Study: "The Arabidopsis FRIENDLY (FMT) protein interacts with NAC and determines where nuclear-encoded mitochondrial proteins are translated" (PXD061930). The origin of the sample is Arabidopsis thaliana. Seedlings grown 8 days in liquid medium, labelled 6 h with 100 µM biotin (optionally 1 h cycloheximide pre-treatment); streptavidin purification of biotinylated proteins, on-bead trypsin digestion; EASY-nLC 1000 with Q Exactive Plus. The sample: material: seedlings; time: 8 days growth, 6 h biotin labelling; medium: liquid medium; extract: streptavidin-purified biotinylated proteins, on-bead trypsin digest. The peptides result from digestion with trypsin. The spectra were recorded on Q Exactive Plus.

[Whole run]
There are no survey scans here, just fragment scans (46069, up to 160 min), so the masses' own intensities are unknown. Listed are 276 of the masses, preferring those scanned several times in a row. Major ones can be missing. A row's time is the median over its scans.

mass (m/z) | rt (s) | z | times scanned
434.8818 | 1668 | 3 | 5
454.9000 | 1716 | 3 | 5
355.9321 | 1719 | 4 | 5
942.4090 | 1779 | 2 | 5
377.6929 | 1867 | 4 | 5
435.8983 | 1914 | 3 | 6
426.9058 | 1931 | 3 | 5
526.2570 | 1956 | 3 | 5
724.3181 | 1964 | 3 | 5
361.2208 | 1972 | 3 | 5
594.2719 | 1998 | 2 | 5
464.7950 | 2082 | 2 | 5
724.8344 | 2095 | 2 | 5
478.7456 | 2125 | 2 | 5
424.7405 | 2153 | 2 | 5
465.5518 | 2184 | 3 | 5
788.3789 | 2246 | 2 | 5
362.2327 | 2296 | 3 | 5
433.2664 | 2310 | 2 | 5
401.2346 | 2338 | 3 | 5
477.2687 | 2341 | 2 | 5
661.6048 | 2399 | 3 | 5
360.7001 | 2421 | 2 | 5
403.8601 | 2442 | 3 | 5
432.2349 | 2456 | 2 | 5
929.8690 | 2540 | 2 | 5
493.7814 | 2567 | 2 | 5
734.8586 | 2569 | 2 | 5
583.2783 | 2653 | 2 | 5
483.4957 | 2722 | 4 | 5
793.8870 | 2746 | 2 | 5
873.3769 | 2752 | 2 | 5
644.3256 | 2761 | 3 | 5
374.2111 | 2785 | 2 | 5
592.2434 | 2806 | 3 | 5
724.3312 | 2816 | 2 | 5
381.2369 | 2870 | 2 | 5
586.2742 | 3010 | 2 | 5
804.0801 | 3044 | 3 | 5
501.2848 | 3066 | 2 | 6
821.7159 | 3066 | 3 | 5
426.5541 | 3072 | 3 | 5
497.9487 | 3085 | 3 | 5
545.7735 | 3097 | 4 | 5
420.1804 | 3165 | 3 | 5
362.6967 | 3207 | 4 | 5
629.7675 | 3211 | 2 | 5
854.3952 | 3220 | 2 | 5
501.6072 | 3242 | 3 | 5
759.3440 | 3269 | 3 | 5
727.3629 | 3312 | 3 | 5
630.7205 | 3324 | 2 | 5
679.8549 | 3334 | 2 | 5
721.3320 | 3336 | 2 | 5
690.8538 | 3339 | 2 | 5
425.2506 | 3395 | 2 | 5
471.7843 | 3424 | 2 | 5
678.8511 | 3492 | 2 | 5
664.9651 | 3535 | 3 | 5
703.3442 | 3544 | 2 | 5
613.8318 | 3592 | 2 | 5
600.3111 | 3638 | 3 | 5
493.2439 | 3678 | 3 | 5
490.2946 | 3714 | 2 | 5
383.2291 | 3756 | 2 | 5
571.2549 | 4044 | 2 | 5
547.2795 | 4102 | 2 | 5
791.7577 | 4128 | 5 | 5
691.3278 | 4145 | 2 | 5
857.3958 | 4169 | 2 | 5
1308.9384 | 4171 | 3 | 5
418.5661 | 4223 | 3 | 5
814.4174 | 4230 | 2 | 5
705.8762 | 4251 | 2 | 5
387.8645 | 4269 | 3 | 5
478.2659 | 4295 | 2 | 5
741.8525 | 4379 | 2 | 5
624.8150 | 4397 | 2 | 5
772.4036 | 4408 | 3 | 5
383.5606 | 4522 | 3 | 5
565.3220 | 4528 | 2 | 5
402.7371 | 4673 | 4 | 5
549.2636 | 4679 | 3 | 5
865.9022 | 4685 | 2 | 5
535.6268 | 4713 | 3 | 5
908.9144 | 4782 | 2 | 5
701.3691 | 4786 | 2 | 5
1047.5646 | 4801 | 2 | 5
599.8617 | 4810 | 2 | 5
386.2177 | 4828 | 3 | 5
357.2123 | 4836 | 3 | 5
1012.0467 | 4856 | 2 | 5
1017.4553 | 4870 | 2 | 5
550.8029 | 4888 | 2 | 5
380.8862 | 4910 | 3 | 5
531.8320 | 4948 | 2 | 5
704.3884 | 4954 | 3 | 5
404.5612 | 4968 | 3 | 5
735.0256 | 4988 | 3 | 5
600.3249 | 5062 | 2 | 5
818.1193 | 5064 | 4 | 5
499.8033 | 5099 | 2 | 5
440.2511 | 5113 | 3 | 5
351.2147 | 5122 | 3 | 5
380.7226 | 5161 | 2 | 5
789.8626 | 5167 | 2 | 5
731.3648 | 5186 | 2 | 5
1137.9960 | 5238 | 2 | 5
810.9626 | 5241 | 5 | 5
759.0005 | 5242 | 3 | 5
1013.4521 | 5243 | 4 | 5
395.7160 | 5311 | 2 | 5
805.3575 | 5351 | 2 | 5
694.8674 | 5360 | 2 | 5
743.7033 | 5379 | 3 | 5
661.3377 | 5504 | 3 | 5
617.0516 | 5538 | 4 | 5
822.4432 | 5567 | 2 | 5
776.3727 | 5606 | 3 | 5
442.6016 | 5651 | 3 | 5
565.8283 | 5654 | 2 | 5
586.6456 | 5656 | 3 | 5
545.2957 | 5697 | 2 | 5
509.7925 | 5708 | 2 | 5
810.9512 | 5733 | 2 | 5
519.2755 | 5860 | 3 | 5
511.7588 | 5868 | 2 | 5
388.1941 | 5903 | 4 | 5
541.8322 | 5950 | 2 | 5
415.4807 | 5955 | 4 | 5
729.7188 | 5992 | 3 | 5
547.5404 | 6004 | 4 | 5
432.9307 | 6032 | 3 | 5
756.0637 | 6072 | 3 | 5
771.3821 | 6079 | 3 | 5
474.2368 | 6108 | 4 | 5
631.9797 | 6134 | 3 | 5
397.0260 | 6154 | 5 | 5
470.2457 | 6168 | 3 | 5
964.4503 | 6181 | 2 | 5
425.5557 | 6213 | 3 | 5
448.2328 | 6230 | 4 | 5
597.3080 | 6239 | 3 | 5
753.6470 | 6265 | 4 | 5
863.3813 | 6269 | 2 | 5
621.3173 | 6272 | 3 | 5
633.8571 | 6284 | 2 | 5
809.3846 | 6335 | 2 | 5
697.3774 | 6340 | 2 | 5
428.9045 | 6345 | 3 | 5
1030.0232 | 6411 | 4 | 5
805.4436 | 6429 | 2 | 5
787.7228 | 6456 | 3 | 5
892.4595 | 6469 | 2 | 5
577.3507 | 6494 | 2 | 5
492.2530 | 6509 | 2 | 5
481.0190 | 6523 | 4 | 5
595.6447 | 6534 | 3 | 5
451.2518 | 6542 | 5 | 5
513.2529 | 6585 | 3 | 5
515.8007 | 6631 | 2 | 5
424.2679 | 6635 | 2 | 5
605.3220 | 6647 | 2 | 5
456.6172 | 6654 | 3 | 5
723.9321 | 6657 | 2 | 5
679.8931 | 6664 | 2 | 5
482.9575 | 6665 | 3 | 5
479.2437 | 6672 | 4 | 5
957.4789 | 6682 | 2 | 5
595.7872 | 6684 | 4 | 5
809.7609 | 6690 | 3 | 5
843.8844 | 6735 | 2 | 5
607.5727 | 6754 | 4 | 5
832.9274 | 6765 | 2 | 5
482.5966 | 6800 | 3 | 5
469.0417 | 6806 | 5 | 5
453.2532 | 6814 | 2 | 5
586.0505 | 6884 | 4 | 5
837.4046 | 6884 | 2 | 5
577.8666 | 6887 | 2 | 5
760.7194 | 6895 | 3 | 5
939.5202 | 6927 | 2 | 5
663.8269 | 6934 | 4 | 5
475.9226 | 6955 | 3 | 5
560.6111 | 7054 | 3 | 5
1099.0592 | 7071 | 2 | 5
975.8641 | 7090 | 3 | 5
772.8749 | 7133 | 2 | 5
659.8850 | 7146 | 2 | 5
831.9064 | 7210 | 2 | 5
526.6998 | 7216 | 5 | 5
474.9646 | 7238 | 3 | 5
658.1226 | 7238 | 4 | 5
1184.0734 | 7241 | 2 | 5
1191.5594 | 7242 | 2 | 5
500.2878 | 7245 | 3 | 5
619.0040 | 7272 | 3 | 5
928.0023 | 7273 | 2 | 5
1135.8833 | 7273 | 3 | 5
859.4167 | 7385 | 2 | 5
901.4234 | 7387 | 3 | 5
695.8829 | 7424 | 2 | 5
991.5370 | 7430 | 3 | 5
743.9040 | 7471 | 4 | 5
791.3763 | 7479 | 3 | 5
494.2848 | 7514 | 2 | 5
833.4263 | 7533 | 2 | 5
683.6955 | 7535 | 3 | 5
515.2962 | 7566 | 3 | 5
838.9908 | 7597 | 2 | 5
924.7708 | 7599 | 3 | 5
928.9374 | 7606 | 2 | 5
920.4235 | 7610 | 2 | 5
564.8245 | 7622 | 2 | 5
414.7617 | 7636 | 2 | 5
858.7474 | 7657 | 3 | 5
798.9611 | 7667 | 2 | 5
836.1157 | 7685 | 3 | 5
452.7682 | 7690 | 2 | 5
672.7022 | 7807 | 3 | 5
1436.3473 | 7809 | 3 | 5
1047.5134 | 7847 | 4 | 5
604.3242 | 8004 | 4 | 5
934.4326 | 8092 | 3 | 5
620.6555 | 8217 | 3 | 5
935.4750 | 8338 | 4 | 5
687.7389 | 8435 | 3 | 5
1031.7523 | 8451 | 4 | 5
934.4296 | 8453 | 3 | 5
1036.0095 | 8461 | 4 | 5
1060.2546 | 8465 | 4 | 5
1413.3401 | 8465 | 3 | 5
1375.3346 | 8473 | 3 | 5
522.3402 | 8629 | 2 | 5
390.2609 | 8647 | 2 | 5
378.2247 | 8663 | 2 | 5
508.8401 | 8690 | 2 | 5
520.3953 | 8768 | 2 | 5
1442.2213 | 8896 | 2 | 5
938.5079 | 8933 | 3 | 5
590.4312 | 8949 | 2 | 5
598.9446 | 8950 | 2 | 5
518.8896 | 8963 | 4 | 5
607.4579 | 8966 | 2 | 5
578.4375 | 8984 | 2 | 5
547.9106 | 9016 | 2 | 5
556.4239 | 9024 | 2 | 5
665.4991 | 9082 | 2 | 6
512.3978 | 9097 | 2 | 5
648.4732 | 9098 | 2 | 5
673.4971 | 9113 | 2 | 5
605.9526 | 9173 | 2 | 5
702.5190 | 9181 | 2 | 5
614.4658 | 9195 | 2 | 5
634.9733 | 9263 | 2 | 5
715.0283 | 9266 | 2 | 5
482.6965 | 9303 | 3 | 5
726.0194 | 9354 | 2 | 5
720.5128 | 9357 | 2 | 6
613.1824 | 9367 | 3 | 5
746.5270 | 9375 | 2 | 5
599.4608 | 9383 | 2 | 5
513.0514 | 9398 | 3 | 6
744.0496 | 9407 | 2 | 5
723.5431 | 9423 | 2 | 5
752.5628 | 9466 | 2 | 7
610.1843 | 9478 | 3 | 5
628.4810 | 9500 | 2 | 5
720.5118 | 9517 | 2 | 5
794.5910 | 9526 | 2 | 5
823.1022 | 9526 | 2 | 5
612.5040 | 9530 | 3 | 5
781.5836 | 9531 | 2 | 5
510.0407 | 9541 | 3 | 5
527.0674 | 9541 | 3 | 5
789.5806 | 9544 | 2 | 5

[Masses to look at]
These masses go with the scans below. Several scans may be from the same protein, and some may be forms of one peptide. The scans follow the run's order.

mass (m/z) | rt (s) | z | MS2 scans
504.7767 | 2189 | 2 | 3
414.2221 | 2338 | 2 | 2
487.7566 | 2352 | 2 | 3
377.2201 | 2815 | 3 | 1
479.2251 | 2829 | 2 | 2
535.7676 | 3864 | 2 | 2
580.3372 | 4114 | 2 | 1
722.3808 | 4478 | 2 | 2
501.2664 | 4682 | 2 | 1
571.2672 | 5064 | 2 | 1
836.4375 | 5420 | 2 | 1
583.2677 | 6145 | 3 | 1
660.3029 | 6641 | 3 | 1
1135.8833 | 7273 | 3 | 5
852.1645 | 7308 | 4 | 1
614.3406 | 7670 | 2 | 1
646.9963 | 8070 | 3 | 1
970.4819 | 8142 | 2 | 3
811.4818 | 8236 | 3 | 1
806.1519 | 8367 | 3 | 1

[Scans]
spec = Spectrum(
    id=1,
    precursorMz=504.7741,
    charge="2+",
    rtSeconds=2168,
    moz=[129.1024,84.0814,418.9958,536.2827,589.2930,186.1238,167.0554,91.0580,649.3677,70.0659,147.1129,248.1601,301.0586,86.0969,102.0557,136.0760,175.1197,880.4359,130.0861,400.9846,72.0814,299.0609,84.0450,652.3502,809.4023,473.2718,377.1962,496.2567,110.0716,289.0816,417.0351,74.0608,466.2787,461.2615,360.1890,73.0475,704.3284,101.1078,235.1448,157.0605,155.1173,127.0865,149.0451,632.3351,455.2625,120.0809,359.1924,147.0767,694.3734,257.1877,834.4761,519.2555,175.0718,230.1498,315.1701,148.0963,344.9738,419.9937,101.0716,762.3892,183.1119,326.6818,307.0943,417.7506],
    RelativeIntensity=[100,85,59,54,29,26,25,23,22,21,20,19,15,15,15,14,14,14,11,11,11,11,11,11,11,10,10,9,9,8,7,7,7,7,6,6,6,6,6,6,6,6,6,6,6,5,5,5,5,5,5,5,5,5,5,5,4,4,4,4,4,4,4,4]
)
Best hit: KADFAVETK
Reliability: 90%
Competing matches: n/a
Annotated peaks: 72.0814: immonium V | 74.0608: immonium T | 84.0450: immonium E-H2O | 84.0814: immonium K-NH3 | 101.1078: a(1) | 102.0557: immonium E | 120.0809: immonium F | 129.1024: y(1)-H2O | 130.0861: y(1)-NH3 | 147.1129: y(1) | 183.1119: b(2)-NH3 | 230.1498: y(2)-H2O | 248.1601: y(2) | 315.1701: b(3) | 359.1924: y(3)-H2O | 377.1962: y(3) | 496.2567: precursor-NH3++ | 632.3351: b(6) | 694.3734: y(6) | 809.4023: y(7) | 880.4359: y(8)
Looks chimeric with: SSGKLPYTR, charge 2, m/z 504.78; its peaks: 175.0718: b(2) | 175.1197: y(1) | 360.1890: b(4) | 473.2718: b(5) | 536.2827: y(4) | 649.3677: y(5) | 834.4761: y(7)

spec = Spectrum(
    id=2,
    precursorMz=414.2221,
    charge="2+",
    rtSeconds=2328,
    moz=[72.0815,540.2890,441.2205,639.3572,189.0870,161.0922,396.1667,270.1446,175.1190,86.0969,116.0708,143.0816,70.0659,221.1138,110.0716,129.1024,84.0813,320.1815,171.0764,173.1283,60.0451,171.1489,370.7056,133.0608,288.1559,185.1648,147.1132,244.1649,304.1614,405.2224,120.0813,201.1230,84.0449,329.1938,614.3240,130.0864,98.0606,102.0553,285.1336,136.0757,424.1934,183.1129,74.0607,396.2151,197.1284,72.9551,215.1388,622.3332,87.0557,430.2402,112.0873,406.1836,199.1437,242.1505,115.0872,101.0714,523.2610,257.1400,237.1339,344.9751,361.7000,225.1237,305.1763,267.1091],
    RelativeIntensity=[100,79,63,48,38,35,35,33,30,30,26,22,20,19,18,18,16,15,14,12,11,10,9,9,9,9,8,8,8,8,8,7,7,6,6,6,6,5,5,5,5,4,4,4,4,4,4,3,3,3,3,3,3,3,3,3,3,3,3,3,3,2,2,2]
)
Best hit: STVVHER
Reliability: 99%
Competing matches: n/a
Annotated peaks: 60.0451: a(1) | 72.0815: immonium V | 74.0607: immonium T | 84.0449: immonium E-H2O | 102.0553: immonium E | 110.0716: immonium H | 112.0873: immonium R-NH3 | 161.0922: a(2) | 171.0764: b(2)-H2O | 171.1489: internal VV-CO | 173.1283: internal TV-CO | 175.1190: y(1) | 183.1129: internal TV-H2O | 189.0870: b(2) | 199.1437: internal VV | 201.1230: internal TV | 237.1339: internal VH | 267.1091: internal HE | 270.1446: b(3)-H2O | 288.1559: b(3) | 304.1614: y(2) | 320.1815: y(5)++ | 361.7000: y(6)-H2O++ | 370.7056: y(6)++ | 424.1934: y(3)-NH3 | 441.2205: y(3) | 523.2610: y(4)-NH3 | 540.2890: y(4) | 622.3332: y(5)-NH3 | 639.3572: y(5)

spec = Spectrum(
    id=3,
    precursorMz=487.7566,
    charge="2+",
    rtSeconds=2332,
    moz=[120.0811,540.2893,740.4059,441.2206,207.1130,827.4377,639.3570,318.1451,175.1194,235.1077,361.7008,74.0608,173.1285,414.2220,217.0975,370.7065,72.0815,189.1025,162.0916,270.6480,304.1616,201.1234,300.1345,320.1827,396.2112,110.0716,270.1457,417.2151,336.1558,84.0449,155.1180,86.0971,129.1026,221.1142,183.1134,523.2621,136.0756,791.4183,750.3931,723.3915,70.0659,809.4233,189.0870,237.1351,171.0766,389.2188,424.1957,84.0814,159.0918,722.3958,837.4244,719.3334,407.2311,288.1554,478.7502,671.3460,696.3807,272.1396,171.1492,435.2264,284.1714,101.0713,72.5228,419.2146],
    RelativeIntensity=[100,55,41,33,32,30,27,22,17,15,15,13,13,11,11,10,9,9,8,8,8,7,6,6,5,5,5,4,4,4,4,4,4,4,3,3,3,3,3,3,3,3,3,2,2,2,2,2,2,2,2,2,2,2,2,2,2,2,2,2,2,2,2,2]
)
Against scan 2, this peptide measures about 147.07 Da heavier. Shared peaks include that scan's y(1), y(2), y(3), y(4), y(5), y(5)++ and y(6)++. Shifted by that mass: scan 2's b(2) to 336.1558 (b(3) here), b(3) to 435.2264 (b(4) here).
Best hit: FSTVVHER
Reliability: 99%
Competing matches: n/a
Annotated peaks: 72.0815: immonium V | 74.0608: immonium T | 84.0449: immonium E-H2O | 110.0716: immonium H | 120.0811: immonium F | 171.0766: internal ST-H2O | 173.1285: internal TV-CO | 175.1194: y(1) | 183.1134: internal TV-H2O | 189.0870: internal ST | 201.1234: internal TV | 207.1130: a(2) | 217.0975: b(2)-H2O | 235.1077: b(2) | 237.1351: internal VH | 270.1457: internal STV-H2O | 270.6480: y(4)++ | 288.1554: internal STV | 304.1616: y(2) | 318.1451: b(3)-H2O | 320.1827: y(5)++ | 336.1558: b(3) | 361.7008: y(6)-H2O++ | 370.7065: y(6)++ | 407.2311: a(4) | 414.2220: y(7)++ | 417.2151: b(4)-H2O | 424.1957: y(3)-NH3 | 435.2264: b(4) | 441.2206: y(3) | 478.7502: precursor-H2O++ | 523.2621: y(4)-NH3 | 540.2893: y(4) | 639.3570: y(5) | 671.3460: b(6) | 722.3958: y(6)-H2O | 740.4059: y(6) | 809.4233: y(7)-H2O | 827.4377: y(7)

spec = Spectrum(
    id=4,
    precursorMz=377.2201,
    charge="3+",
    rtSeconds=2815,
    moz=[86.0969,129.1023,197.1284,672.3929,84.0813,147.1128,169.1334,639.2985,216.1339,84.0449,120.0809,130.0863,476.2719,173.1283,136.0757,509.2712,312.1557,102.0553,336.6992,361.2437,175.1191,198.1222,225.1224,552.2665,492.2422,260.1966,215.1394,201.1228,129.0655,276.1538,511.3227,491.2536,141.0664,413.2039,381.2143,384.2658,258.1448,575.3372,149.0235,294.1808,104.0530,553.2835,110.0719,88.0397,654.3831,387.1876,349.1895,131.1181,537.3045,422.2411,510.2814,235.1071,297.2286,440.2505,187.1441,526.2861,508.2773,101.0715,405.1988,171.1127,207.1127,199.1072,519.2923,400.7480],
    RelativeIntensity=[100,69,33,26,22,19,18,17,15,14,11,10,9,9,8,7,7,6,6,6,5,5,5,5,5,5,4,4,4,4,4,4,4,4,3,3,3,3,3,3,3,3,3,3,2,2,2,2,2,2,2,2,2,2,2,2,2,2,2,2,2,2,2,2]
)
Best hit: ELSKPVDTLK
Reliability: 99%
Competing matches: n/a
Annotated peaks: 84.0449: immonium E-H2O | 84.0813: immonium K-NH3 | 86.0969: immonium L/I | 88.0397: immonium D | 102.0553: a(1) | 129.1023: y(1)-H2O | 130.0863: y(1)-NH3 | 147.1128: y(1) | 215.1394: a(2) | 225.1224: b(2)-H2O | 260.1966: y(2) | 312.1557: b(3)-H2O | 336.6992: y(6)++ | 361.2437: y(3) | 400.7480: y(7)++ | 413.2039: internal PVDT | 440.2505: b(4)-H2O | 476.2719: y(4) | 526.2861: internal PVDTL | 537.3045: b(5)-H2O | 575.3372: y(5) | 654.3831: b(6) | 672.3929: y(6)

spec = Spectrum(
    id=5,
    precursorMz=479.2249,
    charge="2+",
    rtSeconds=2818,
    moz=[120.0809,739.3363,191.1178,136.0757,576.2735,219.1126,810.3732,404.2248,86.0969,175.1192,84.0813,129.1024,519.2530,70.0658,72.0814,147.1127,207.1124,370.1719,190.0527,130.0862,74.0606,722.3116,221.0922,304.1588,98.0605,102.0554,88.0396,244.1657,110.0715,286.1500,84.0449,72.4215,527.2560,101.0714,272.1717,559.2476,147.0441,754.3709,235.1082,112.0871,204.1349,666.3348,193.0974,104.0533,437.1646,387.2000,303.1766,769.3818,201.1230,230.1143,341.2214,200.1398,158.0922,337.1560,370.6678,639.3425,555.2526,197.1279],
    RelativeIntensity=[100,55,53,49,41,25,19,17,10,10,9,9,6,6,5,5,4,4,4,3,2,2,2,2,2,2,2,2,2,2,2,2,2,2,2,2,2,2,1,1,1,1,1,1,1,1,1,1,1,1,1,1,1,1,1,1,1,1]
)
Best hit: FAYGDTQR
Reliability: 99%
Competing matches: n/a
Annotated peaks: 74.0606: immonium T | 84.0449: immonium Q-NH3 | 88.0396: immonium D | 101.0714: immonium Q | 112.0871: immonium R-NH3 | 120.0809: immonium F | 136.0757: immonium Y | 158.0922: y(1)-NH3 | 175.1192: y(1) | 191.1178: a(2) | 193.0974: internal YG-CO | 207.1124: internal AY-CO | 219.1126: b(2) | 221.0922: internal YG | 230.1143: internal TQ | 235.1082: internal AY | 286.1500: y(2)-NH3 | 303.1766: y(2) | 370.1719: y(6)++ | 387.2000: y(3)-NH3 | 404.2248: y(3) | 437.1646: internal YGDT | 519.2530: y(4) | 559.2476: y(5)-NH3 | 576.2735: y(5) | 722.3116: y(6)-NH3 | 739.3363: y(6) | 810.3732: y(7)

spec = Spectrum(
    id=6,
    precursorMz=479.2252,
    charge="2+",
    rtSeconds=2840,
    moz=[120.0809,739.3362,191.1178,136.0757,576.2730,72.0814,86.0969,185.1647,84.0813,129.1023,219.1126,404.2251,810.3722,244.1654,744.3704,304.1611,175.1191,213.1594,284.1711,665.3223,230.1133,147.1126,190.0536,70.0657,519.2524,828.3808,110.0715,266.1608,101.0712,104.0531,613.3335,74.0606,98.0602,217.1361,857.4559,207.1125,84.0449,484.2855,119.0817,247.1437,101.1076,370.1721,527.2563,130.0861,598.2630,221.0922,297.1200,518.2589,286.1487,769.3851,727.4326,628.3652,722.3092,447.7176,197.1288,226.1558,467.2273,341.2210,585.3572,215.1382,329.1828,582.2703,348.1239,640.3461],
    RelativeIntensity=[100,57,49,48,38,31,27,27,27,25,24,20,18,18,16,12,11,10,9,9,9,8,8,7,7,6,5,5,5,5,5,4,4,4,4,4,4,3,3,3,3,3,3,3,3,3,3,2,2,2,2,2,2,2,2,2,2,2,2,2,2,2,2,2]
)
Same precursor as scan 5 and at about the same time. The peaks in common include that scan's b(2), y(1), y(3), y(4), y(5), y(6), y(6)++ and y(7).
Best hit: FAYGDTQR
Reliability: 99%
Competing matches: n/a
Annotated peaks: 74.0606: immonium T | 84.0449: immonium Q-NH3 | 101.0712: immonium Q | 120.0809: immonium F | 136.0757: immonium Y | 175.1191: y(1) | 191.1178: a(2) | 219.1126: b(2) | 221.0922: internal YG | 230.1133: internal TQ | 286.1487: y(2)-NH3 | 370.1721: y(6)++ | 404.2251: y(3) | 519.2524: y(4) | 576.2730: y(5) | 722.3092: y(6)-NH3 | 739.3362: y(6) | 810.3722: y(7)

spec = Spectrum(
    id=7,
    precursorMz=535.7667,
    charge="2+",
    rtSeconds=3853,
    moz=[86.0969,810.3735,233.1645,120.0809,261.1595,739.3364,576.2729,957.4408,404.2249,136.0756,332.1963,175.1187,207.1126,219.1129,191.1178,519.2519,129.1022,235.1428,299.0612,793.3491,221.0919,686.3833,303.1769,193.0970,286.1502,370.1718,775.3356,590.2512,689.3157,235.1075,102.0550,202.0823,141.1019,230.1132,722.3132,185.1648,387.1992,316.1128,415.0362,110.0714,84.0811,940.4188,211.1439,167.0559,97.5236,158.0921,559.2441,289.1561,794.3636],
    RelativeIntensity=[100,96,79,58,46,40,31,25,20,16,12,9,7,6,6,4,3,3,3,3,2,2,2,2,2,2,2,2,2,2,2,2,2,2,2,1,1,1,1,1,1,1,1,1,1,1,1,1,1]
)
Relative to scan 6, this peptide measures about 113.08 Da heavier. The peaks in common include scan 6's y(1), y(3), y(4), y(5), y(6), y(6)++ and y(7). Shifted by that mass: that scan's b(2) to 332.1963 (b(3) here).
Best hit: IFAYGDTQR
Reliability: 99%
Competing matches: n/a
Annotated peaks: 86.0969: immonium L/I | 120.0809: immonium F | 136.0756: immonium Y | 158.0921: y(1)-NH3 | 175.1187: y(1) | 191.1178: internal FA-CO | 193.0970: internal YG-CO | 207.1126: internal AY-CO | 219.1129: internal FA | 221.0919: internal YG | 230.1132: internal TQ | 233.1645: a(2) | 235.1075: internal AY | 261.1595: b(2) | 286.1502: y(2)-NH3 | 303.1769: y(2) | 332.1963: b(3) | 370.1718: y(6)++ | 387.1992: y(3)-NH3 | 404.2249: y(3) | 519.2519: y(4) | 559.2441: y(5)-NH3 | 576.2729: y(5) | 722.3132: y(6)-NH3 | 739.3364: y(6) | 793.3491: y(7)-NH3 | 810.3735: y(7) | 940.4188: y(8)-NH3 | 957.4408: y(8)

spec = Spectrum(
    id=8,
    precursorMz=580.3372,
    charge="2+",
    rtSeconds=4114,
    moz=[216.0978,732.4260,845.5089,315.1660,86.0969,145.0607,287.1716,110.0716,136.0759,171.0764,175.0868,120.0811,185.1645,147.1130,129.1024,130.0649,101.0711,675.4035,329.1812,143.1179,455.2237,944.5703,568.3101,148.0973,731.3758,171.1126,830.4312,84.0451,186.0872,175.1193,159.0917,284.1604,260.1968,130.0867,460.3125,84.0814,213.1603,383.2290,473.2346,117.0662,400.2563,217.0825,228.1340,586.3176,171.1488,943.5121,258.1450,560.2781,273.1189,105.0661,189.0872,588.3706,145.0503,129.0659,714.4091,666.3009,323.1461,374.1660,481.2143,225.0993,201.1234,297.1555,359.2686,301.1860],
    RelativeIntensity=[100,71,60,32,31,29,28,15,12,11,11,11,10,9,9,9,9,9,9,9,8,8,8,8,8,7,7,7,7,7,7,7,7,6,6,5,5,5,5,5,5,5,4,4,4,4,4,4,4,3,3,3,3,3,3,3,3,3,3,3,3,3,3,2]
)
Best hit: SGAVLGSQTVLK
Reliability: 99%
Competing matches: n/a
Annotated peaks: 84.0451: immonium Q-NH3 | 84.0814: immonium K-NH3 | 86.0969: immonium L/I | 101.0711: immonium Q | 117.0662: a(2) | 129.0659: internal GA | 129.1024: y(1)-H2O | 130.0867: y(1)-NH3 | 143.1179: internal AV-CO | 145.0607: b(2) | 147.1130: y(1) | 171.1126: internal AV | 185.1645: internal VL-CO | 201.1234: internal TV | 213.1603: internal VL | 216.0978: b(3) | 228.1340: internal GAV | 258.1450: internal LGS | 260.1968: y(2) | 273.1189: internal GSQ | 287.1716: a(4) | 297.1555: b(4)-H2O | 315.1660: b(4) | 329.1812: internal QTV | 359.2686: y(3) | 374.1660: internal GSQT | 460.3125: y(4) | 588.3706: y(5) | 675.4035: y(6) | 714.4091: y(7)-H2O | 732.4260: y(7) | 845.5089: y(8) | 944.5703: y(9)

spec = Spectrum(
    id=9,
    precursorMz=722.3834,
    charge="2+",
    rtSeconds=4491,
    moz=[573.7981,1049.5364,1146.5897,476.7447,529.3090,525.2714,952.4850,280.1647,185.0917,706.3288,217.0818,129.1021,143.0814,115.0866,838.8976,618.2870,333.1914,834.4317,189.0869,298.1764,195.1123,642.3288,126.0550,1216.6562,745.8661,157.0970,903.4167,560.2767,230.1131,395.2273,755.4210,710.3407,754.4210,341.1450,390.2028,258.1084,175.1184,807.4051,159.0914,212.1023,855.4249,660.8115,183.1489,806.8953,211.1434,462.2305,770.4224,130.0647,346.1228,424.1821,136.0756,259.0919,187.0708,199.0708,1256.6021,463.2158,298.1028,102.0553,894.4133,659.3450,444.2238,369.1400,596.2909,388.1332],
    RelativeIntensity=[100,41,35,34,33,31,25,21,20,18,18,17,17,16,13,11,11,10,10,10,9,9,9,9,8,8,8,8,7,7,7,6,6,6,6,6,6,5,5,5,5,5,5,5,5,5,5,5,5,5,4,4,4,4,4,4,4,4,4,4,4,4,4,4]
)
Best hit: SPLPPPPNDPVASR
Reliability: 99%
Competing matches: n/a
Annotated peaks: 157.0970: a(2) | 175.1184: y(1) | 183.1489: internal PL-CO | 185.0917: b(2) | 195.1123: internal PP | 211.1434: internal PL | 212.1023: internal PN | 280.1647: b(3)-H2O | 298.1764: b(3) | 333.1914: y(3) | 395.2273: b(4) | 424.1821: internal PPND | 476.7447: y(9)++ | 525.2714: y(10)++ | 529.3090: y(5) | 573.7981: y(11)++ | 618.2870: internal PPPPND | 855.4249: y(8) | 952.4850: y(9) | 1049.5364: y(10) | 1146.5897: y(11)

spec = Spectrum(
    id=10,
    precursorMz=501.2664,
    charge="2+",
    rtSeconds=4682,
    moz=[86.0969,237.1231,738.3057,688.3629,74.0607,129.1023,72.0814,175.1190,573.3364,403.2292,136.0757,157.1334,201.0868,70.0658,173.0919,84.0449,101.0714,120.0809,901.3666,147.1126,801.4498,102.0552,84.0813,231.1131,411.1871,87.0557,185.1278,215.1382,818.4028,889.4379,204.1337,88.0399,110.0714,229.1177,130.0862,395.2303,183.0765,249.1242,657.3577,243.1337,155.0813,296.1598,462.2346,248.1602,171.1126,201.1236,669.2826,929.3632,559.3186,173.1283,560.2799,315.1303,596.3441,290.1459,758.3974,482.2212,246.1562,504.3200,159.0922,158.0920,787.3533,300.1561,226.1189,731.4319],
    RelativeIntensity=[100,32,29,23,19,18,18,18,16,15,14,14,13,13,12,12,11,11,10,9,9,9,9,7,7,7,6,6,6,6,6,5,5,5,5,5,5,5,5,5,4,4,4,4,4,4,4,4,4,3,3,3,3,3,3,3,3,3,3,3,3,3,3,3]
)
Best hit: EALDAVIDR
Reliability: 99%
Competing matches: n/a
Annotated peaks: 72.0814: immonium V | 84.0449: immonium E-H2O | 86.0969: immonium L/I | 88.0399: immonium D | 102.0552: a(1) | 157.1334: internal AL-CO | 158.0920: y(1)-NH3 | 171.1126: internal AV | 173.0919: a(2) | 175.1190: y(1) | 183.0765: b(2)-H2O | 185.1278: internal AL | 201.0868: b(2) | 201.1236: internal LD-CO | 229.1177: internal LD | 290.1459: y(2) | 296.1598: b(3)-H2O | 300.1561: internal ALD | 403.2292: y(3) | 411.1871: b(4)-H2O | 482.2212: b(5)-H2O | 573.3364: y(5) | 688.3629: y(6) | 801.4498: y(7)

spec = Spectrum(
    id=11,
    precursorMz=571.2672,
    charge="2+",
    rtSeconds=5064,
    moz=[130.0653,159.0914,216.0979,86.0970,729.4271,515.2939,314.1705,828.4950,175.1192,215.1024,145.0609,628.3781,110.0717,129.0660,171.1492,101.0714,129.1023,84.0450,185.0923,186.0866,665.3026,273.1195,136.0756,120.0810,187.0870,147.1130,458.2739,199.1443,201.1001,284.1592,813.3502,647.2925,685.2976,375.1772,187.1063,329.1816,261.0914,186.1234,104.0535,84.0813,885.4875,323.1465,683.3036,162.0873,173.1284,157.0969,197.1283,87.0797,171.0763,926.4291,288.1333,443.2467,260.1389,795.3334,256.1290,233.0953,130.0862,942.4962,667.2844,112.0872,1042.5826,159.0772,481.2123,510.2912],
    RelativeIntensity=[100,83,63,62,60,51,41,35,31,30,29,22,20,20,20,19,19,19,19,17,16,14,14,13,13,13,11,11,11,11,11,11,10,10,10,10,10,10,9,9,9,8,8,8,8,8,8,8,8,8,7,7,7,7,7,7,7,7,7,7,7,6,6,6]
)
Best hit: TNIQEYW(diox)R
Reliability: 85%
Competing matches: n/a
Annotated peaks: 84.0450: immonium E-H2O | 86.0970: immonium L/I | 101.0714: immonium Q | 112.0872: immonium R-NH3 | 136.0756: immonium Y | 159.0914: immonium W | 175.1192: y(1) | 216.0979: b(2) | 329.1816: b(3) | 375.1772: y(2)-H2O | 667.2844: y(4)-H2O | 685.2976: y(4) | 795.3334: y(5)-H2O | 813.3502: y(5) | 926.4291: y(6)

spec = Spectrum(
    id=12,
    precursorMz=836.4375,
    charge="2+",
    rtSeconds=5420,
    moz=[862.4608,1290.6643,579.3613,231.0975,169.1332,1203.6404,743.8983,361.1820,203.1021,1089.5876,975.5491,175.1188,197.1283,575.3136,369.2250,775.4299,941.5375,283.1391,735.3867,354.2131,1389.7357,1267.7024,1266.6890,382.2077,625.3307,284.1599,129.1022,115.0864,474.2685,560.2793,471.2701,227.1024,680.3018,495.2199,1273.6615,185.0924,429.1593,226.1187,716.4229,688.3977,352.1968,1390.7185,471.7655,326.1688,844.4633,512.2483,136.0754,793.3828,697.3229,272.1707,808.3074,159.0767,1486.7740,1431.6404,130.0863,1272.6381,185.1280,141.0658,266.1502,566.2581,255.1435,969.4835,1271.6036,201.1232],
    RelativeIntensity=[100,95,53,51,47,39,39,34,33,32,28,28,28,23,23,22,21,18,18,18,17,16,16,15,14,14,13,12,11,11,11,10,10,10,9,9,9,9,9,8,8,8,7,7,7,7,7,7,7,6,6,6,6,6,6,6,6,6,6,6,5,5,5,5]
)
Best hit: GGAPVSNNISSLTIGER
Reliability: 99%
Competing matches: n/a
Annotated peaks: 169.1332: internal PV-CO | 175.1188: y(1) | 197.1283: internal PV | 201.1232: internal IS | 226.1187: internal GAP | 255.1435: a(4) | 266.1502: internal PVS-H2O | 283.1391: b(4) | 284.1599: internal PVS | 354.2131: a(5) | 361.1820: y(3) | 382.2077: b(5) | 474.2685: y(4) | 512.2483: internal PVSNN | 566.2581: b(7)-NH3 | 575.3136: y(5) | 625.3307: internal PVSNNI | 680.3018: b(8)-NH3 | 688.3977: y(6) | 697.3229: b(8) | 735.3867: y(14)-NH3++ | 743.8983: y(14)++ | 775.4299: y(7) | 793.3828: b(9)-NH3 | 862.4608: y(8) | 975.5491: y(9) | 1089.5876: y(10) | 1203.6404: y(11) | 1290.6643: y(12) | 1389.7357: y(13) | 1486.7740: y(14)

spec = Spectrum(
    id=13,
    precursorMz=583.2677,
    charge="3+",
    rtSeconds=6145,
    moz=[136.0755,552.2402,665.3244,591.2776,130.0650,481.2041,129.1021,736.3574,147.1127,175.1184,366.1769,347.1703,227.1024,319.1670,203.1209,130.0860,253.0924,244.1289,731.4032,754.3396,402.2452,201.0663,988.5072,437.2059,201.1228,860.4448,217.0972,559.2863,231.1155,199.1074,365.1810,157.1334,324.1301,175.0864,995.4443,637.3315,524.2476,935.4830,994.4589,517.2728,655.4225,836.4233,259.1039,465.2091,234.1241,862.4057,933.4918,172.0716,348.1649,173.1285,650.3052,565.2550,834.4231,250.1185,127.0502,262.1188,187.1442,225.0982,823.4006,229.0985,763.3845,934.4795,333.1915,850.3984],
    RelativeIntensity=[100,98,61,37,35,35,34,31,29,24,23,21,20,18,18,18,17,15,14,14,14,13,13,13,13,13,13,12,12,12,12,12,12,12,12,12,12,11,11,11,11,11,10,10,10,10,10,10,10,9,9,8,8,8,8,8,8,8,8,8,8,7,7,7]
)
Best hit: DLHDAIASGNYPEW(diox)K
Reliability: 90%
Competing matches: n/a
Annotated peaks: 129.1021: y(1)-H2O | 130.0860: y(1)-NH3 | 136.0755: immonium Y | 147.1127: y(1) | 172.0716: internal GN | 199.1074: internal PE-CO | 201.1228: a(2) | 225.0982: internal HD-CO | 227.1024: internal PE | 253.0924: internal HD | 259.1039: internal SGN | 324.1301: internal HDA | 347.1703: y(2)-H2O | 348.1649: b(3)-H2O | 365.1810: y(2) | 366.1769: b(3) | 481.2041: b(4) | 524.2476: a(5) | 552.2402: b(5) | 591.2776: y(4) | 637.3315: a(6) | 665.3244: b(6) | 736.3574: b(7) | 754.3396: y(5) | 823.4006: b(8) | 862.4057: b(9)-H2O | 994.4589: b(10)

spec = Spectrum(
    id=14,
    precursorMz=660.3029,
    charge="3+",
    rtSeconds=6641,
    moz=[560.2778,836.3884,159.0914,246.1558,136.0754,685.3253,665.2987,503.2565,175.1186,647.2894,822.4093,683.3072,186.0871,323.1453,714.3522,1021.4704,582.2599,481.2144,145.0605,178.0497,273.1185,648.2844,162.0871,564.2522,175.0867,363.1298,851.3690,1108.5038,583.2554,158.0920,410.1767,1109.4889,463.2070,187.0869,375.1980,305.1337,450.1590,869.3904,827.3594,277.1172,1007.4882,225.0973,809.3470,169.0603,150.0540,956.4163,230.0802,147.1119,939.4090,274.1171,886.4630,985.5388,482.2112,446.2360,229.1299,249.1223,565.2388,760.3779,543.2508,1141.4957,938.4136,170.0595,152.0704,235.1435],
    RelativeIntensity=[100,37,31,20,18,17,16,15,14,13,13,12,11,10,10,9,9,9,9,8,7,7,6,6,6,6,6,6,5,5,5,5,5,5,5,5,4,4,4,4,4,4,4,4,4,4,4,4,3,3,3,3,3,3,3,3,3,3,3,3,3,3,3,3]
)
Best hit: no peptide assigned

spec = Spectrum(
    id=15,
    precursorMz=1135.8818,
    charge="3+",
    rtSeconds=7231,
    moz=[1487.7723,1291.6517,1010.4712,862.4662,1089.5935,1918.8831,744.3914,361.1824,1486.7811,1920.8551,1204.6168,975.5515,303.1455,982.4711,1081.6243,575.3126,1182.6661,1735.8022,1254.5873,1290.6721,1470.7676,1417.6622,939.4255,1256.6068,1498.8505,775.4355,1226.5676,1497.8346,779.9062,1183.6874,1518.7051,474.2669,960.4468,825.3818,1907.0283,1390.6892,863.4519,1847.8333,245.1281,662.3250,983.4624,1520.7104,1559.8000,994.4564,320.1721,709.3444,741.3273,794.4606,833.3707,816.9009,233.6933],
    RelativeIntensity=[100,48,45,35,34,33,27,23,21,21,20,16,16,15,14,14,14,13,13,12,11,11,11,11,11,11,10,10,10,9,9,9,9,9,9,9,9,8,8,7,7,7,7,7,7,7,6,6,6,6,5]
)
Compared with scan 12, the neutral mass is about 1733.76 Da heavier. Recurring here: that scan's y(3), y(4), y(5), y(7), y(8), y(9) and y(10).
Best hit: YRPSSAYNAPFYTTNGGAPVSN(deam)NISSLTIGER
Reliability: 95%
Competing matches: YRPSSAYNAPFYTTNGGAPVSNN(deam)ISSLTIGER, 5%
Annotated peaks for the leading candidate: 245.1281: internal PF | 303.1455: b(2)-NH3 | 320.1721: b(2) | 361.1824: y(3) | 474.2669: y(4) | 575.3126: y(5) | 662.3250: b(6) | 744.3914: y(14)++ | 775.4355: y(7) | 779.9062: y(15)++ | 825.3818: b(7) | 862.4662: y(8) | 939.4255: b(8) | 975.5515: y(9) | 982.4711: a(9) | 1010.4712: b(9) | 1089.5935: y(10) | 1204.6168: y(11) | 1254.5873: b(11) | 1291.6517: y(12) | 1417.6622: b(12) | 1470.7676: y(14)-NH3 | 1487.7723: y(14) | 1518.7051: b(13) | 1847.8333: b(17) | 1918.8831: b(18)

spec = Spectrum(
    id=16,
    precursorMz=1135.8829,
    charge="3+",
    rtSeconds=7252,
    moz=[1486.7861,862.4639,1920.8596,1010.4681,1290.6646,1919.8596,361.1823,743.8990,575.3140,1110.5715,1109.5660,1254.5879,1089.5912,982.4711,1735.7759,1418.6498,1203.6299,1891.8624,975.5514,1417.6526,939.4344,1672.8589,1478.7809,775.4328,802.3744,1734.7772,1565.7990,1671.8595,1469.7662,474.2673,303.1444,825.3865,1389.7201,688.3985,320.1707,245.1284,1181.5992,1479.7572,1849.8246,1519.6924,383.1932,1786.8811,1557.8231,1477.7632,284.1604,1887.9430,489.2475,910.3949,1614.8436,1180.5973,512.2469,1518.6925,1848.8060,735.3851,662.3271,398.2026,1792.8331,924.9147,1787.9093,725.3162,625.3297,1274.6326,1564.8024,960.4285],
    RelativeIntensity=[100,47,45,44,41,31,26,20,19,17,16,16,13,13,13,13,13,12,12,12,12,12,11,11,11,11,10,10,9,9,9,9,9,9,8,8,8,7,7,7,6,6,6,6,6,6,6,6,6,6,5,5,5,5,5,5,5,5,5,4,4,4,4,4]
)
The same precursor as scan 15 and at about the same time. A modification may sit on another residue here, which would move the fragments between the two sites. Shared peaks include scan 15's b(13), y(3), y(4), y(5), y(7), y(8), y(9) and y(10).
Best hit: YRPSSAYNAPFYTTN(deam)GGAPVSNNISSLTIGER
Reliability: 95%
Competing matches: n/a
Annotated peaks: 245.1284: internal PF | 284.1604: internal PVS | 303.1444: b(2)-NH3 | 320.1707: b(2) | 361.1823: y(3) | 398.2026: internal PVSN | 474.2673: y(4) | 512.2469: internal PVSNN | 575.3140: y(5) | 625.3297: internal PVSNNI | 662.3271: b(6) | 688.3985: y(6) | 725.3162: internal PFYTTN(deam) | 735.3851: y(14)-NH3++ | 743.8990: y(14)++ | 775.4328: y(7) | 825.3865: b(7) | 862.4639: y(8) | 924.9147: b(17)++ | 939.4344: b(8) | 960.4285: b(18)++ | 975.5514: y(9) | 982.4711: a(9) | 1010.4681: b(9) | 1089.5912: y(10) | 1203.6299: y(11) | 1254.5879: b(11) | 1290.6646: y(12) | 1389.7201: y(13) | 1417.6526: b(12) | 1418.6498: b(12) isotope | 1469.7662: y(14)-NH3 | 1486.7861: y(14) | 1518.6925: b(13) | 1519.6924: b(13) isotope | 1557.8231: y(15) | 1614.8436: y(16) | 1671.8595: y(17) | 1672.8589: y(17) isotope | 1734.7772: b(15) | 1735.7759: b(15) isotope | 1786.8811: y(18) | 1848.8060: b(17) | 1849.8246: b(17) isotope | 1887.9430: y(19) | 1891.8624: a(18) | 1919.8596: b(18) | 1920.8596: b(18) isotope

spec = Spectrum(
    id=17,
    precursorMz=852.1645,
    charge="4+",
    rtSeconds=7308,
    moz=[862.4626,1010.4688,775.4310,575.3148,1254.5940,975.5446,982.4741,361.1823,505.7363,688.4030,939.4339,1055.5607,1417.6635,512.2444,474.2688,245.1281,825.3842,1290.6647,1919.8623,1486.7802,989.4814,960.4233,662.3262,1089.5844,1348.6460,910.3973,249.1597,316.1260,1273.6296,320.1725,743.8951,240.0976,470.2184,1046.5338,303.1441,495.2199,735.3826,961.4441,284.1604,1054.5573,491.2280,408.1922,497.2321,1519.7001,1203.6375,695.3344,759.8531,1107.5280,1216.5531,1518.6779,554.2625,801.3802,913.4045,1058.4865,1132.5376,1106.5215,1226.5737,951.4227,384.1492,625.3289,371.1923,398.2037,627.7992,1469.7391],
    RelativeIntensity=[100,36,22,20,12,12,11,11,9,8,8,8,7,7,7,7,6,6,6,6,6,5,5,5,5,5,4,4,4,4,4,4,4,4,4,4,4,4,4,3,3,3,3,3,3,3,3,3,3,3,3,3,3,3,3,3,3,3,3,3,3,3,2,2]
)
Same neutral mass as scan 16, at another charge. Shared peaks include that scan's y(7), y(8), y(9), y(10), y(11), y(12), y(14) and y(14)++.
Best hit: YRPSSAYNAPFYTTN(deam)GGAPVSNNISSLTIGER
Reliability: 90%
Competing matches: n/a
Annotated peaks: 245.1281: internal PF | 284.1604: internal PVS | 303.1441: b(2)-NH3 | 316.1260: internal SNN | 320.1725: b(2) | 361.1823: y(3) | 398.2037: internal PVSN | 408.1922: internal PFY | 470.2184: b(8)++ | 474.2688: y(4) | 497.2321: b(9)-NH3++ | 505.7363: b(9)++ | 512.2444: internal PVSNN | 554.2625: b(10)++ | 575.3148: y(5) | 625.3289: internal PVSNNI | 627.7992: b(11)++ | 662.3262: b(6) | 688.4030: y(6) | 735.3826: y(14)-NH3++ | 743.8951: y(14)++ | 759.8531: b(13)++ | 775.4310: y(7) | 801.3802: b(14)-H2O++ | 825.3842: b(7) | 862.4626: y(8) | 939.4339: b(8) | 951.4227: b(18)-H2O++ | 960.4233: b(18)++ | 975.5446: y(9) | 982.4741: a(9) | 1010.4688: b(9) | 1058.4865: b(20)++ | 1089.5844: y(10) | 1107.5280: b(10) | 1203.6375: y(11) | 1254.5940: b(11) | 1273.6296: y(12)-NH3 | 1290.6647: y(12) | 1417.6635: b(12) | 1469.7391: y(14)-NH3 | 1486.7802: y(14) | 1518.6779: b(13) | 1919.8623: b(18)

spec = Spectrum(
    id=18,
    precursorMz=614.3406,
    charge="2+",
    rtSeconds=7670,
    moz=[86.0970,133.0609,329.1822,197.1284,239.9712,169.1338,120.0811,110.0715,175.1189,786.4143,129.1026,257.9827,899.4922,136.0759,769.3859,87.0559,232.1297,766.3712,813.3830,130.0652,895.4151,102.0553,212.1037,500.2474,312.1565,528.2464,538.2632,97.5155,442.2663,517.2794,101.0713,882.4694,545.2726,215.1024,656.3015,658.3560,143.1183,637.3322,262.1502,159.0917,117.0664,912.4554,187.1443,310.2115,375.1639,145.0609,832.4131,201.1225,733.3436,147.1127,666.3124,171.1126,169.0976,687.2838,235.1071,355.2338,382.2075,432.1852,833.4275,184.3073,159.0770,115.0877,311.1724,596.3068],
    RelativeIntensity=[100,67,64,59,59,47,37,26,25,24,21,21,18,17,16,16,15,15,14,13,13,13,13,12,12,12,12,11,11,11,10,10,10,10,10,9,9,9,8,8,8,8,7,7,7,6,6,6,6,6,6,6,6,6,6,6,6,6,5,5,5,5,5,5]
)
Best hit: LGPNYLQLPVN
Reliability: 99%
Competing matches: n/a
Annotated peaks: 86.0970: immonium L/I | 87.0559: immonium N | 101.0713: immonium Q | 133.0609: y(1) | 136.0759: immonium Y | 143.1183: a(2) | 169.1338: internal PV-CO | 171.1126: b(2) | 197.1284: internal PV | 212.1037: internal PN | 215.1024: y(2)-NH3 | 232.1297: y(2) | 310.2115: internal LPV | 311.1724: y(3)-H2O | 312.1565: y(3)-NH3 | 329.1822: y(3) | 355.2338: internal LQL | 375.1639: internal PNY | 382.2075: b(4) | 432.1852: internal GPNY | 442.2663: y(4) | 517.2794: a(5) | 528.2464: b(5)-NH3 | 545.2726: b(5) | 658.3560: b(6) | 769.3859: b(7)-NH3 | 786.4143: b(7) | 882.4694: b(8)-NH3 | 899.4922: b(8)

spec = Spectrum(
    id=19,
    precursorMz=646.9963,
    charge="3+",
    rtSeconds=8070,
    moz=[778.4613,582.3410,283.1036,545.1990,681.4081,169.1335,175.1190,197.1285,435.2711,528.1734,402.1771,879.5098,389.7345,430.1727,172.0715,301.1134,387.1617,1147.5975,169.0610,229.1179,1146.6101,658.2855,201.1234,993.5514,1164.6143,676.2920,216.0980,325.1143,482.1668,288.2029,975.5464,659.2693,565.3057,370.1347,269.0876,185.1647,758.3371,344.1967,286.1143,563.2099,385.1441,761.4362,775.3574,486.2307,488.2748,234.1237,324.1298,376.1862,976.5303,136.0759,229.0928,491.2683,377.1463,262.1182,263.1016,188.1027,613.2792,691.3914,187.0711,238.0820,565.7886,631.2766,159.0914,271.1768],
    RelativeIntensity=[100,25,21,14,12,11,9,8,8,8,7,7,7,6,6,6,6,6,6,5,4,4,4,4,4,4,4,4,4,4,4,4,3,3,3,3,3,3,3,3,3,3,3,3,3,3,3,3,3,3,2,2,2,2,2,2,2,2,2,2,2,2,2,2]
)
Best hit: EGNFDLVGNNTPVFFIR
Reliability: 99%
Competing matches: n/a
Annotated peaks: 169.0610: b(2)-H2O | 169.1335: internal PV-CO | 172.0715: internal GN | 175.1190: y(1) | 187.0711: b(2) | 188.1027: internal NT-CO | 197.1285: internal PV | 201.1234: internal DL-CO | 216.0980: internal NT | 229.0928: internal NN | 229.1179: internal DL | 234.1237: internal NF-CO | 262.1182: internal NF | 263.1016: internal FD | 271.1768: y(2)-NH3 | 283.1036: b(3)-H2O | 286.1143: internal GNN | 288.2029: y(2) | 301.1134: b(3) | 344.1967: internal PVF | 376.1862: internal FDL | 377.1463: internal NFD | 387.1617: internal GNNT | 389.7345: y(6)++ | 430.1727: b(4)-H2O | 435.2711: y(3) | 488.2748: y(8)-H2O++ | 491.2683: internal PVFF | 545.1990: b(5)-H2O | 563.2099: b(5) | 582.3410: y(4) | 658.2855: b(6)-H2O | 659.2693: b(6)-NH3 | 676.2920: b(6) | 681.4081: y(5) | 758.3371: b(7)-NH3 | 761.4362: y(6)-NH3 | 775.3574: b(7) | 778.4613: y(6) | 879.5098: y(7) | 975.5464: y(8)-H2O | 976.5303: y(8)-NH3 | 993.5514: y(8) | 1146.6101: y(10)-H2O | 1147.5975: y(10)-NH3 | 1164.6143: y(10)

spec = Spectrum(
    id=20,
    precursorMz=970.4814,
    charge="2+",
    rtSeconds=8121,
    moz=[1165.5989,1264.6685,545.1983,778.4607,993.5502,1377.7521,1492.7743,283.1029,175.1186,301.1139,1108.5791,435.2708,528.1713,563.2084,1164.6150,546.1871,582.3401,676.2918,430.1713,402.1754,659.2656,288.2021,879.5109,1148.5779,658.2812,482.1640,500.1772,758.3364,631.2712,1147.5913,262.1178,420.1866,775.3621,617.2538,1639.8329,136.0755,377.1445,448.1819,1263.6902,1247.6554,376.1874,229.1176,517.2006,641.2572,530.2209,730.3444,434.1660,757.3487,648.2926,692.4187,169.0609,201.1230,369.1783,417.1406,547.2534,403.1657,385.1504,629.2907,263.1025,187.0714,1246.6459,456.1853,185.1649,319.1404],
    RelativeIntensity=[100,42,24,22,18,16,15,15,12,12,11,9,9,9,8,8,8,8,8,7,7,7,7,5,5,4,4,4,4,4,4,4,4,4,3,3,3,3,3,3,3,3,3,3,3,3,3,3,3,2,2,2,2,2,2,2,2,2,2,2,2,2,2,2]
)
Relative to scan 19, this peptide measures about 0.98 Da heavier. Recurring here: scan 19's b(7), y(1), y(2), y(3), y(4), y(6), y(7) and y(8). Shifted by that mass: that scan's y(10) to 1165.5989.
Best hit: EGNFDLVGN(deam)NTPVFFIR
Reliability: 98%
Competing matches: n/a
Annotated peaks: 169.0609: b(2)-H2O | 175.1186: y(1) | 187.0714: b(2) | 201.1230: internal DL-CO | 229.1176: internal DL | 262.1178: internal NF | 263.1025: internal FD | 283.1029: b(3)-H2O | 288.2021: y(2) | 301.1139: b(3) | 319.1404: internal GNF | 376.1874: internal FDL | 377.1445: internal NFD | 420.1866: a(4) | 430.1713: b(4)-H2O | 434.1660: internal GNFD | 435.2708: y(3) | 448.1819: b(4) | 545.1983: b(5)-H2O | 546.1871: b(5)-NH3 | 563.2084: b(5) | 582.3401: y(4) | 658.2812: b(6)-H2O | 659.2656: b(6)-NH3 | 676.2918: b(6) | 757.3487: b(7)-H2O | 758.3364: b(7)-NH3 | 775.3621: b(7) | 778.4607: y(6) | 879.5109: y(7) | 993.5502: y(8) | 1108.5791: y(9) | 1147.5913: y(10)-H2O | 1148.5779: y(10)-NH3 | 1165.5989: y(10) | 1246.6459: y(11)-H2O | 1264.6685: y(11) | 1377.7521: y(12) | 1492.7743: y(13) | 1639.8329: y(14)

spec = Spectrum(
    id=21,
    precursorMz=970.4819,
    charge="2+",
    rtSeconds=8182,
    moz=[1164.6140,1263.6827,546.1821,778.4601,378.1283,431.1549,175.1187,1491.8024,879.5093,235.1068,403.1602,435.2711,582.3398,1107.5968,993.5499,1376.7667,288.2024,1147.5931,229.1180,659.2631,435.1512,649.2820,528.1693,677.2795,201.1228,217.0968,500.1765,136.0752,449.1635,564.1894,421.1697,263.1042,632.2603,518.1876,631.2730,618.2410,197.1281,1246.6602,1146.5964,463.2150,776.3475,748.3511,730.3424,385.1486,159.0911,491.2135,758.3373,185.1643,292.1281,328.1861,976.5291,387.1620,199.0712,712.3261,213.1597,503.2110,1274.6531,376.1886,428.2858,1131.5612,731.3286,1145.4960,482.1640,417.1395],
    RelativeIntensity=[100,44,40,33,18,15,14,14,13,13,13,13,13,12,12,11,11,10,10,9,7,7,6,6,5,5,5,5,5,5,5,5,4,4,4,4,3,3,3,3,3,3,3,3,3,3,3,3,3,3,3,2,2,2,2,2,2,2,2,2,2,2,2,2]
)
Same precursor as scan 20. A modification may sit on another residue here, which would move the fragments between the two sites. The peaks in common include scan 20's y(1), y(2), y(3), y(4), y(6), y(7) and y(8).
Best hit: EGN(deam)FDLVGNNTPVFFIR
Reliability: 95%
Competing matches: n/a
Annotated peaks: 175.1187: y(1) | 185.1643: internal LV-CO | 197.1281: internal PV | 201.1228: internal DL-CO | 213.1597: internal LV | 229.1180: internal DL | 235.1068: internal N(deam)F-CO | 263.1042: internal N(deam)F | 288.2024: y(2) | 328.1861: internal DLV | 376.1886: internal FDL | 378.1283: internal N(deam)FD | 387.1620: internal GNNT | 421.1697: a(4) | 431.1549: b(4)-H2O | 435.1512: internal GN(deam)FD | 435.2711: y(3) | 449.1635: b(4) | 491.2135: internal N(deam)FDL | 546.1821: b(5)-H2O | 564.1894: b(5) | 582.3398: y(4) | 649.2820: a(6) | 659.2631: b(6)-H2O | 677.2795: b(6) | 748.3511: a(7) | 758.3373: b(7)-H2O | 776.3475: b(7) | 778.4601: y(6) | 879.5093: y(7) | 976.5291: y(8)-NH3 | 993.5499: y(8) | 1107.5968: y(9) | 1146.5964: y(10)-H2O | 1147.5931: y(10)-NH3 | 1164.6140: y(10) | 1246.6602: y(11)-NH3 | 1263.6827: y(11) | 1376.7667: y(12) | 1491.8024: y(13)

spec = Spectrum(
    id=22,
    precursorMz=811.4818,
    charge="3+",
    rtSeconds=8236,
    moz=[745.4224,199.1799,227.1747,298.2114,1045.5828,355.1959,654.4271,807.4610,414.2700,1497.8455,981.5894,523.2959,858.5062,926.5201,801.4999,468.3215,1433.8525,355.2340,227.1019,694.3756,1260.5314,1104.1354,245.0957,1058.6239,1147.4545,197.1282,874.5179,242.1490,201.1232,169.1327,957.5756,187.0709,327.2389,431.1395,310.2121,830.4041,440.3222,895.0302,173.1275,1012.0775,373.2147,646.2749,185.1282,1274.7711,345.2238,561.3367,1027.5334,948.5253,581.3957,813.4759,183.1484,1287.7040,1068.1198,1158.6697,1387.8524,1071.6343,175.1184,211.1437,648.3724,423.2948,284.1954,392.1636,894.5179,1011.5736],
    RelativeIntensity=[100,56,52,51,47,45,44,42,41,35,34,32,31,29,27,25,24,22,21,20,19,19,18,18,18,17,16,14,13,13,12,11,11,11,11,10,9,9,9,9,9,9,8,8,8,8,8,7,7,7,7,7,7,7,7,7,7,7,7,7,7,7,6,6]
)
Best hit: LIALGLPEKPLELPM(ox)FPLVLGR
Reliability: 99%
Competing matches: n/a
Annotated peaks: 175.1184: y(1) | 183.1484: internal LP-CO | 185.1282: internal IA | 199.1799: a(2) | 211.1437: internal LP | 227.1019: internal PE | 227.1747: b(2) | 242.1490: internal ALG | 245.0957: internal PM(ox) | 284.1954: internal LGL | 298.2114: b(3) | 310.2121: internal PLV | 345.2238: y(3) | 355.1959: internal PEK | 355.2340: internal IALG | 392.1636: internal PM(ox)F | 423.2948: internal PLVL | 440.3222: a(5) | 468.3215: b(5) | 523.2959: y(9)++ | 581.3957: b(6) | 654.4271: y(6) | 694.3756: internal PEKPLE | 801.4999: y(7) | 807.4610: b(15)-H2O++ | 813.4759: y(14)++ | 894.5179: y(16)-CH4SO++ | 926.5201: y(16)++ | 948.5253: y(8) | 981.5894: y(9)-CH4SO | 1011.5736: y(18)++ | 1012.0775: y(18)++ isotope | 1045.5828: y(9) | 1068.1198: y(19)++ | 1158.6697: y(10) | 1274.7711: b(12) | 1287.7040: y(11) | 1387.8524: b(13) | 1433.8525: y(13)-CH4SO | 1497.8455: y(13)
Looks chimeric with: EDGEPVGYNDALITVLPSFPGIK, charge 3, m/z 811.08; its peaks: 414.2700: y(4) | 431.1395: b(4) | 561.3367: y(5) | 648.3724: y(6) | 745.4224: y(7) | 858.5062: y(8) | 957.5756: y(9) | 1058.6239: y(10) | 1147.4545: b(11) | 1260.5314: b(12)

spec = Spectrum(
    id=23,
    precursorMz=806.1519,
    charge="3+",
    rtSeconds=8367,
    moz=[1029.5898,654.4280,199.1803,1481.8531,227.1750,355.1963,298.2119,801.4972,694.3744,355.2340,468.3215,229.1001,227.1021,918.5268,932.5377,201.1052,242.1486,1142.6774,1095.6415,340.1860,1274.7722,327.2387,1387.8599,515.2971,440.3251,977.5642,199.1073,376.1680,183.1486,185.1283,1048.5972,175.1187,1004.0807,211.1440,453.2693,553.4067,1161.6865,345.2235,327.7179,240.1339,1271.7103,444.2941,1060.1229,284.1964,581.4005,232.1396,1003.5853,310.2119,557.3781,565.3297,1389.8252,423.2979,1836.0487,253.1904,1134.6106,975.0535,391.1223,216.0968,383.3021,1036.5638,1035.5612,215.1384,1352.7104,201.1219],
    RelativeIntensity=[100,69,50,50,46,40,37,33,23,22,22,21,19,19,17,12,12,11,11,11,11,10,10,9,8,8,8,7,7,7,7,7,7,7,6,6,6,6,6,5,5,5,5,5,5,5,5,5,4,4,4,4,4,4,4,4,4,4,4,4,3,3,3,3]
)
Relative to scan 22, this peptide measures about 15.99 Da lighter. Shared peaks include scan 22's b(5), b(6), b(12), b(13), y(1), y(3), y(6) and y(7). Shifted by that mass, divided by the ion's charge: scan 22's y(8) to 932.5377, y(9) to 1029.5898, y(9)++ to 515.2971, y(10) to 1142.6774, y(11) to 1271.7103.
Best hit: LIALGLPEKPLELPMFPLVLGR
Reliability: 99%
Competing matches: n/a
Annotated peaks: 175.1187: y(1) | 183.1486: internal LP-CO | 185.1283: internal IA | 199.1073: internal PE-CO | 199.1803: a(2) | 201.1052: internal PM-CO | 211.1440: internal LP | 227.1021: internal PE | 227.1750: b(2) | 229.1001: internal PM | 232.1396: y(2) | 242.1486: internal ALG | 284.1964: internal LGL | 298.2119: b(3) | 310.2119: internal PLV | 327.7179: y(6)++ | 340.1860: internal LPE | 345.2235: y(3) | 355.1963: internal PEK | 355.2340: internal IALG | 376.1680: internal PMF | 423.2979: internal PLVL | 440.3251: a(5) | 444.2941: y(4) | 453.2693: internal PLEL | 468.3215: b(5) | 515.2971: y(9)++ | 553.4067: a(6) | 557.3781: y(5) | 565.3297: internal PEKPL | 581.4005: b(6) | 654.4280: y(6) | 694.3744: internal PEKPLE | 801.4972: y(7) | 918.5268: y(16)++ | 932.5377: y(8) | 1003.5853: y(18)++ | 1004.0807: y(18)++ isotope | 1029.5898: y(9) | 1060.1229: y(19)++ | 1095.6415: y(20)++ | 1142.6774: y(10) | 1271.7103: y(11) | 1274.7722: b(12) | 1387.8599: b(13) | 1481.8531: y(13) | 1836.0487: y(16)

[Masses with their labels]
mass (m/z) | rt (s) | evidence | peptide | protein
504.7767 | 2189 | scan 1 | KADFAVETK | Sucrase/ferredoxin-like family protein (F4IWK4)
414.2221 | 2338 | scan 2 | STVVHER | CAT3
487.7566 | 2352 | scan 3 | FSTVVHER | CAT3
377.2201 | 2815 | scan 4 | ELSKPVDTLK | Metal ion-binding protein (F4IX22)
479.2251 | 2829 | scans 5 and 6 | FAYGDTQR | CAT3
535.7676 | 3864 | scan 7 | IFAYGDTQR | CAT3
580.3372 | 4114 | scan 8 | SGAVLGSQTVLK | Metal ion-binding protein (F4IX22)
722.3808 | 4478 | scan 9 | SPLPPPPNDPVASR | At1g03900
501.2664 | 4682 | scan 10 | EALDAVIDR | Metal ion-binding protein (F4IX22)
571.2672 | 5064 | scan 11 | TNIQEYW(diox)R | CAT3
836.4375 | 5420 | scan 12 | GGAPVSNNISSLTIGER | CAT3
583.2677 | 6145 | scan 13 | DLHDAIASGNYPEW(diox)K | CAT3
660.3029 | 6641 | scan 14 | unknown | -
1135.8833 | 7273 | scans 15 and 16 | YRPSSAYNAPFYTTN(deam)GGAPVSNNISSLTIGER | CAT3
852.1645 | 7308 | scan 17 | YRPSSAYNAPFYTTN(deam)GGAPVSNNISSLTIGER | CAT3
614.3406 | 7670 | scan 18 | LGPNYLQLPVN | CAT3 (or a close relative)
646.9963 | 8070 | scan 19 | EGNFDLVGNNTPVFFIR | CAT3
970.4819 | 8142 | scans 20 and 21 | EGNFDLVGN(deam)NTPVFFIR | CAT3
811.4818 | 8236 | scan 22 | LIALGLPEKPLELPM(ox)FPLVLGR | CAD9
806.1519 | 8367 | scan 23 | LIALGLPEKPLELPMFPLVLGR | CAD9

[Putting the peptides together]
- Scans 2, 3, 5, 6, 7, 11, 12, 13, 15, 16, 17, 18, 19, 20 and 21: 10 peptides of Catalase-3 (CAT3, Q42547). These scans cover residues 6-37, 103-110, 130-146, 164-171, 254-268, 345-353 and 356-366 of its 492 residues. 1 of the peptides could also come from a close relative.
- Scans 4, 8 and 10: 3 peptides of Metal ion-binding protein (At3g62010, F4IX22). These scans cover residues 437-448, 743-751 and 968-977 of its 1254 residues.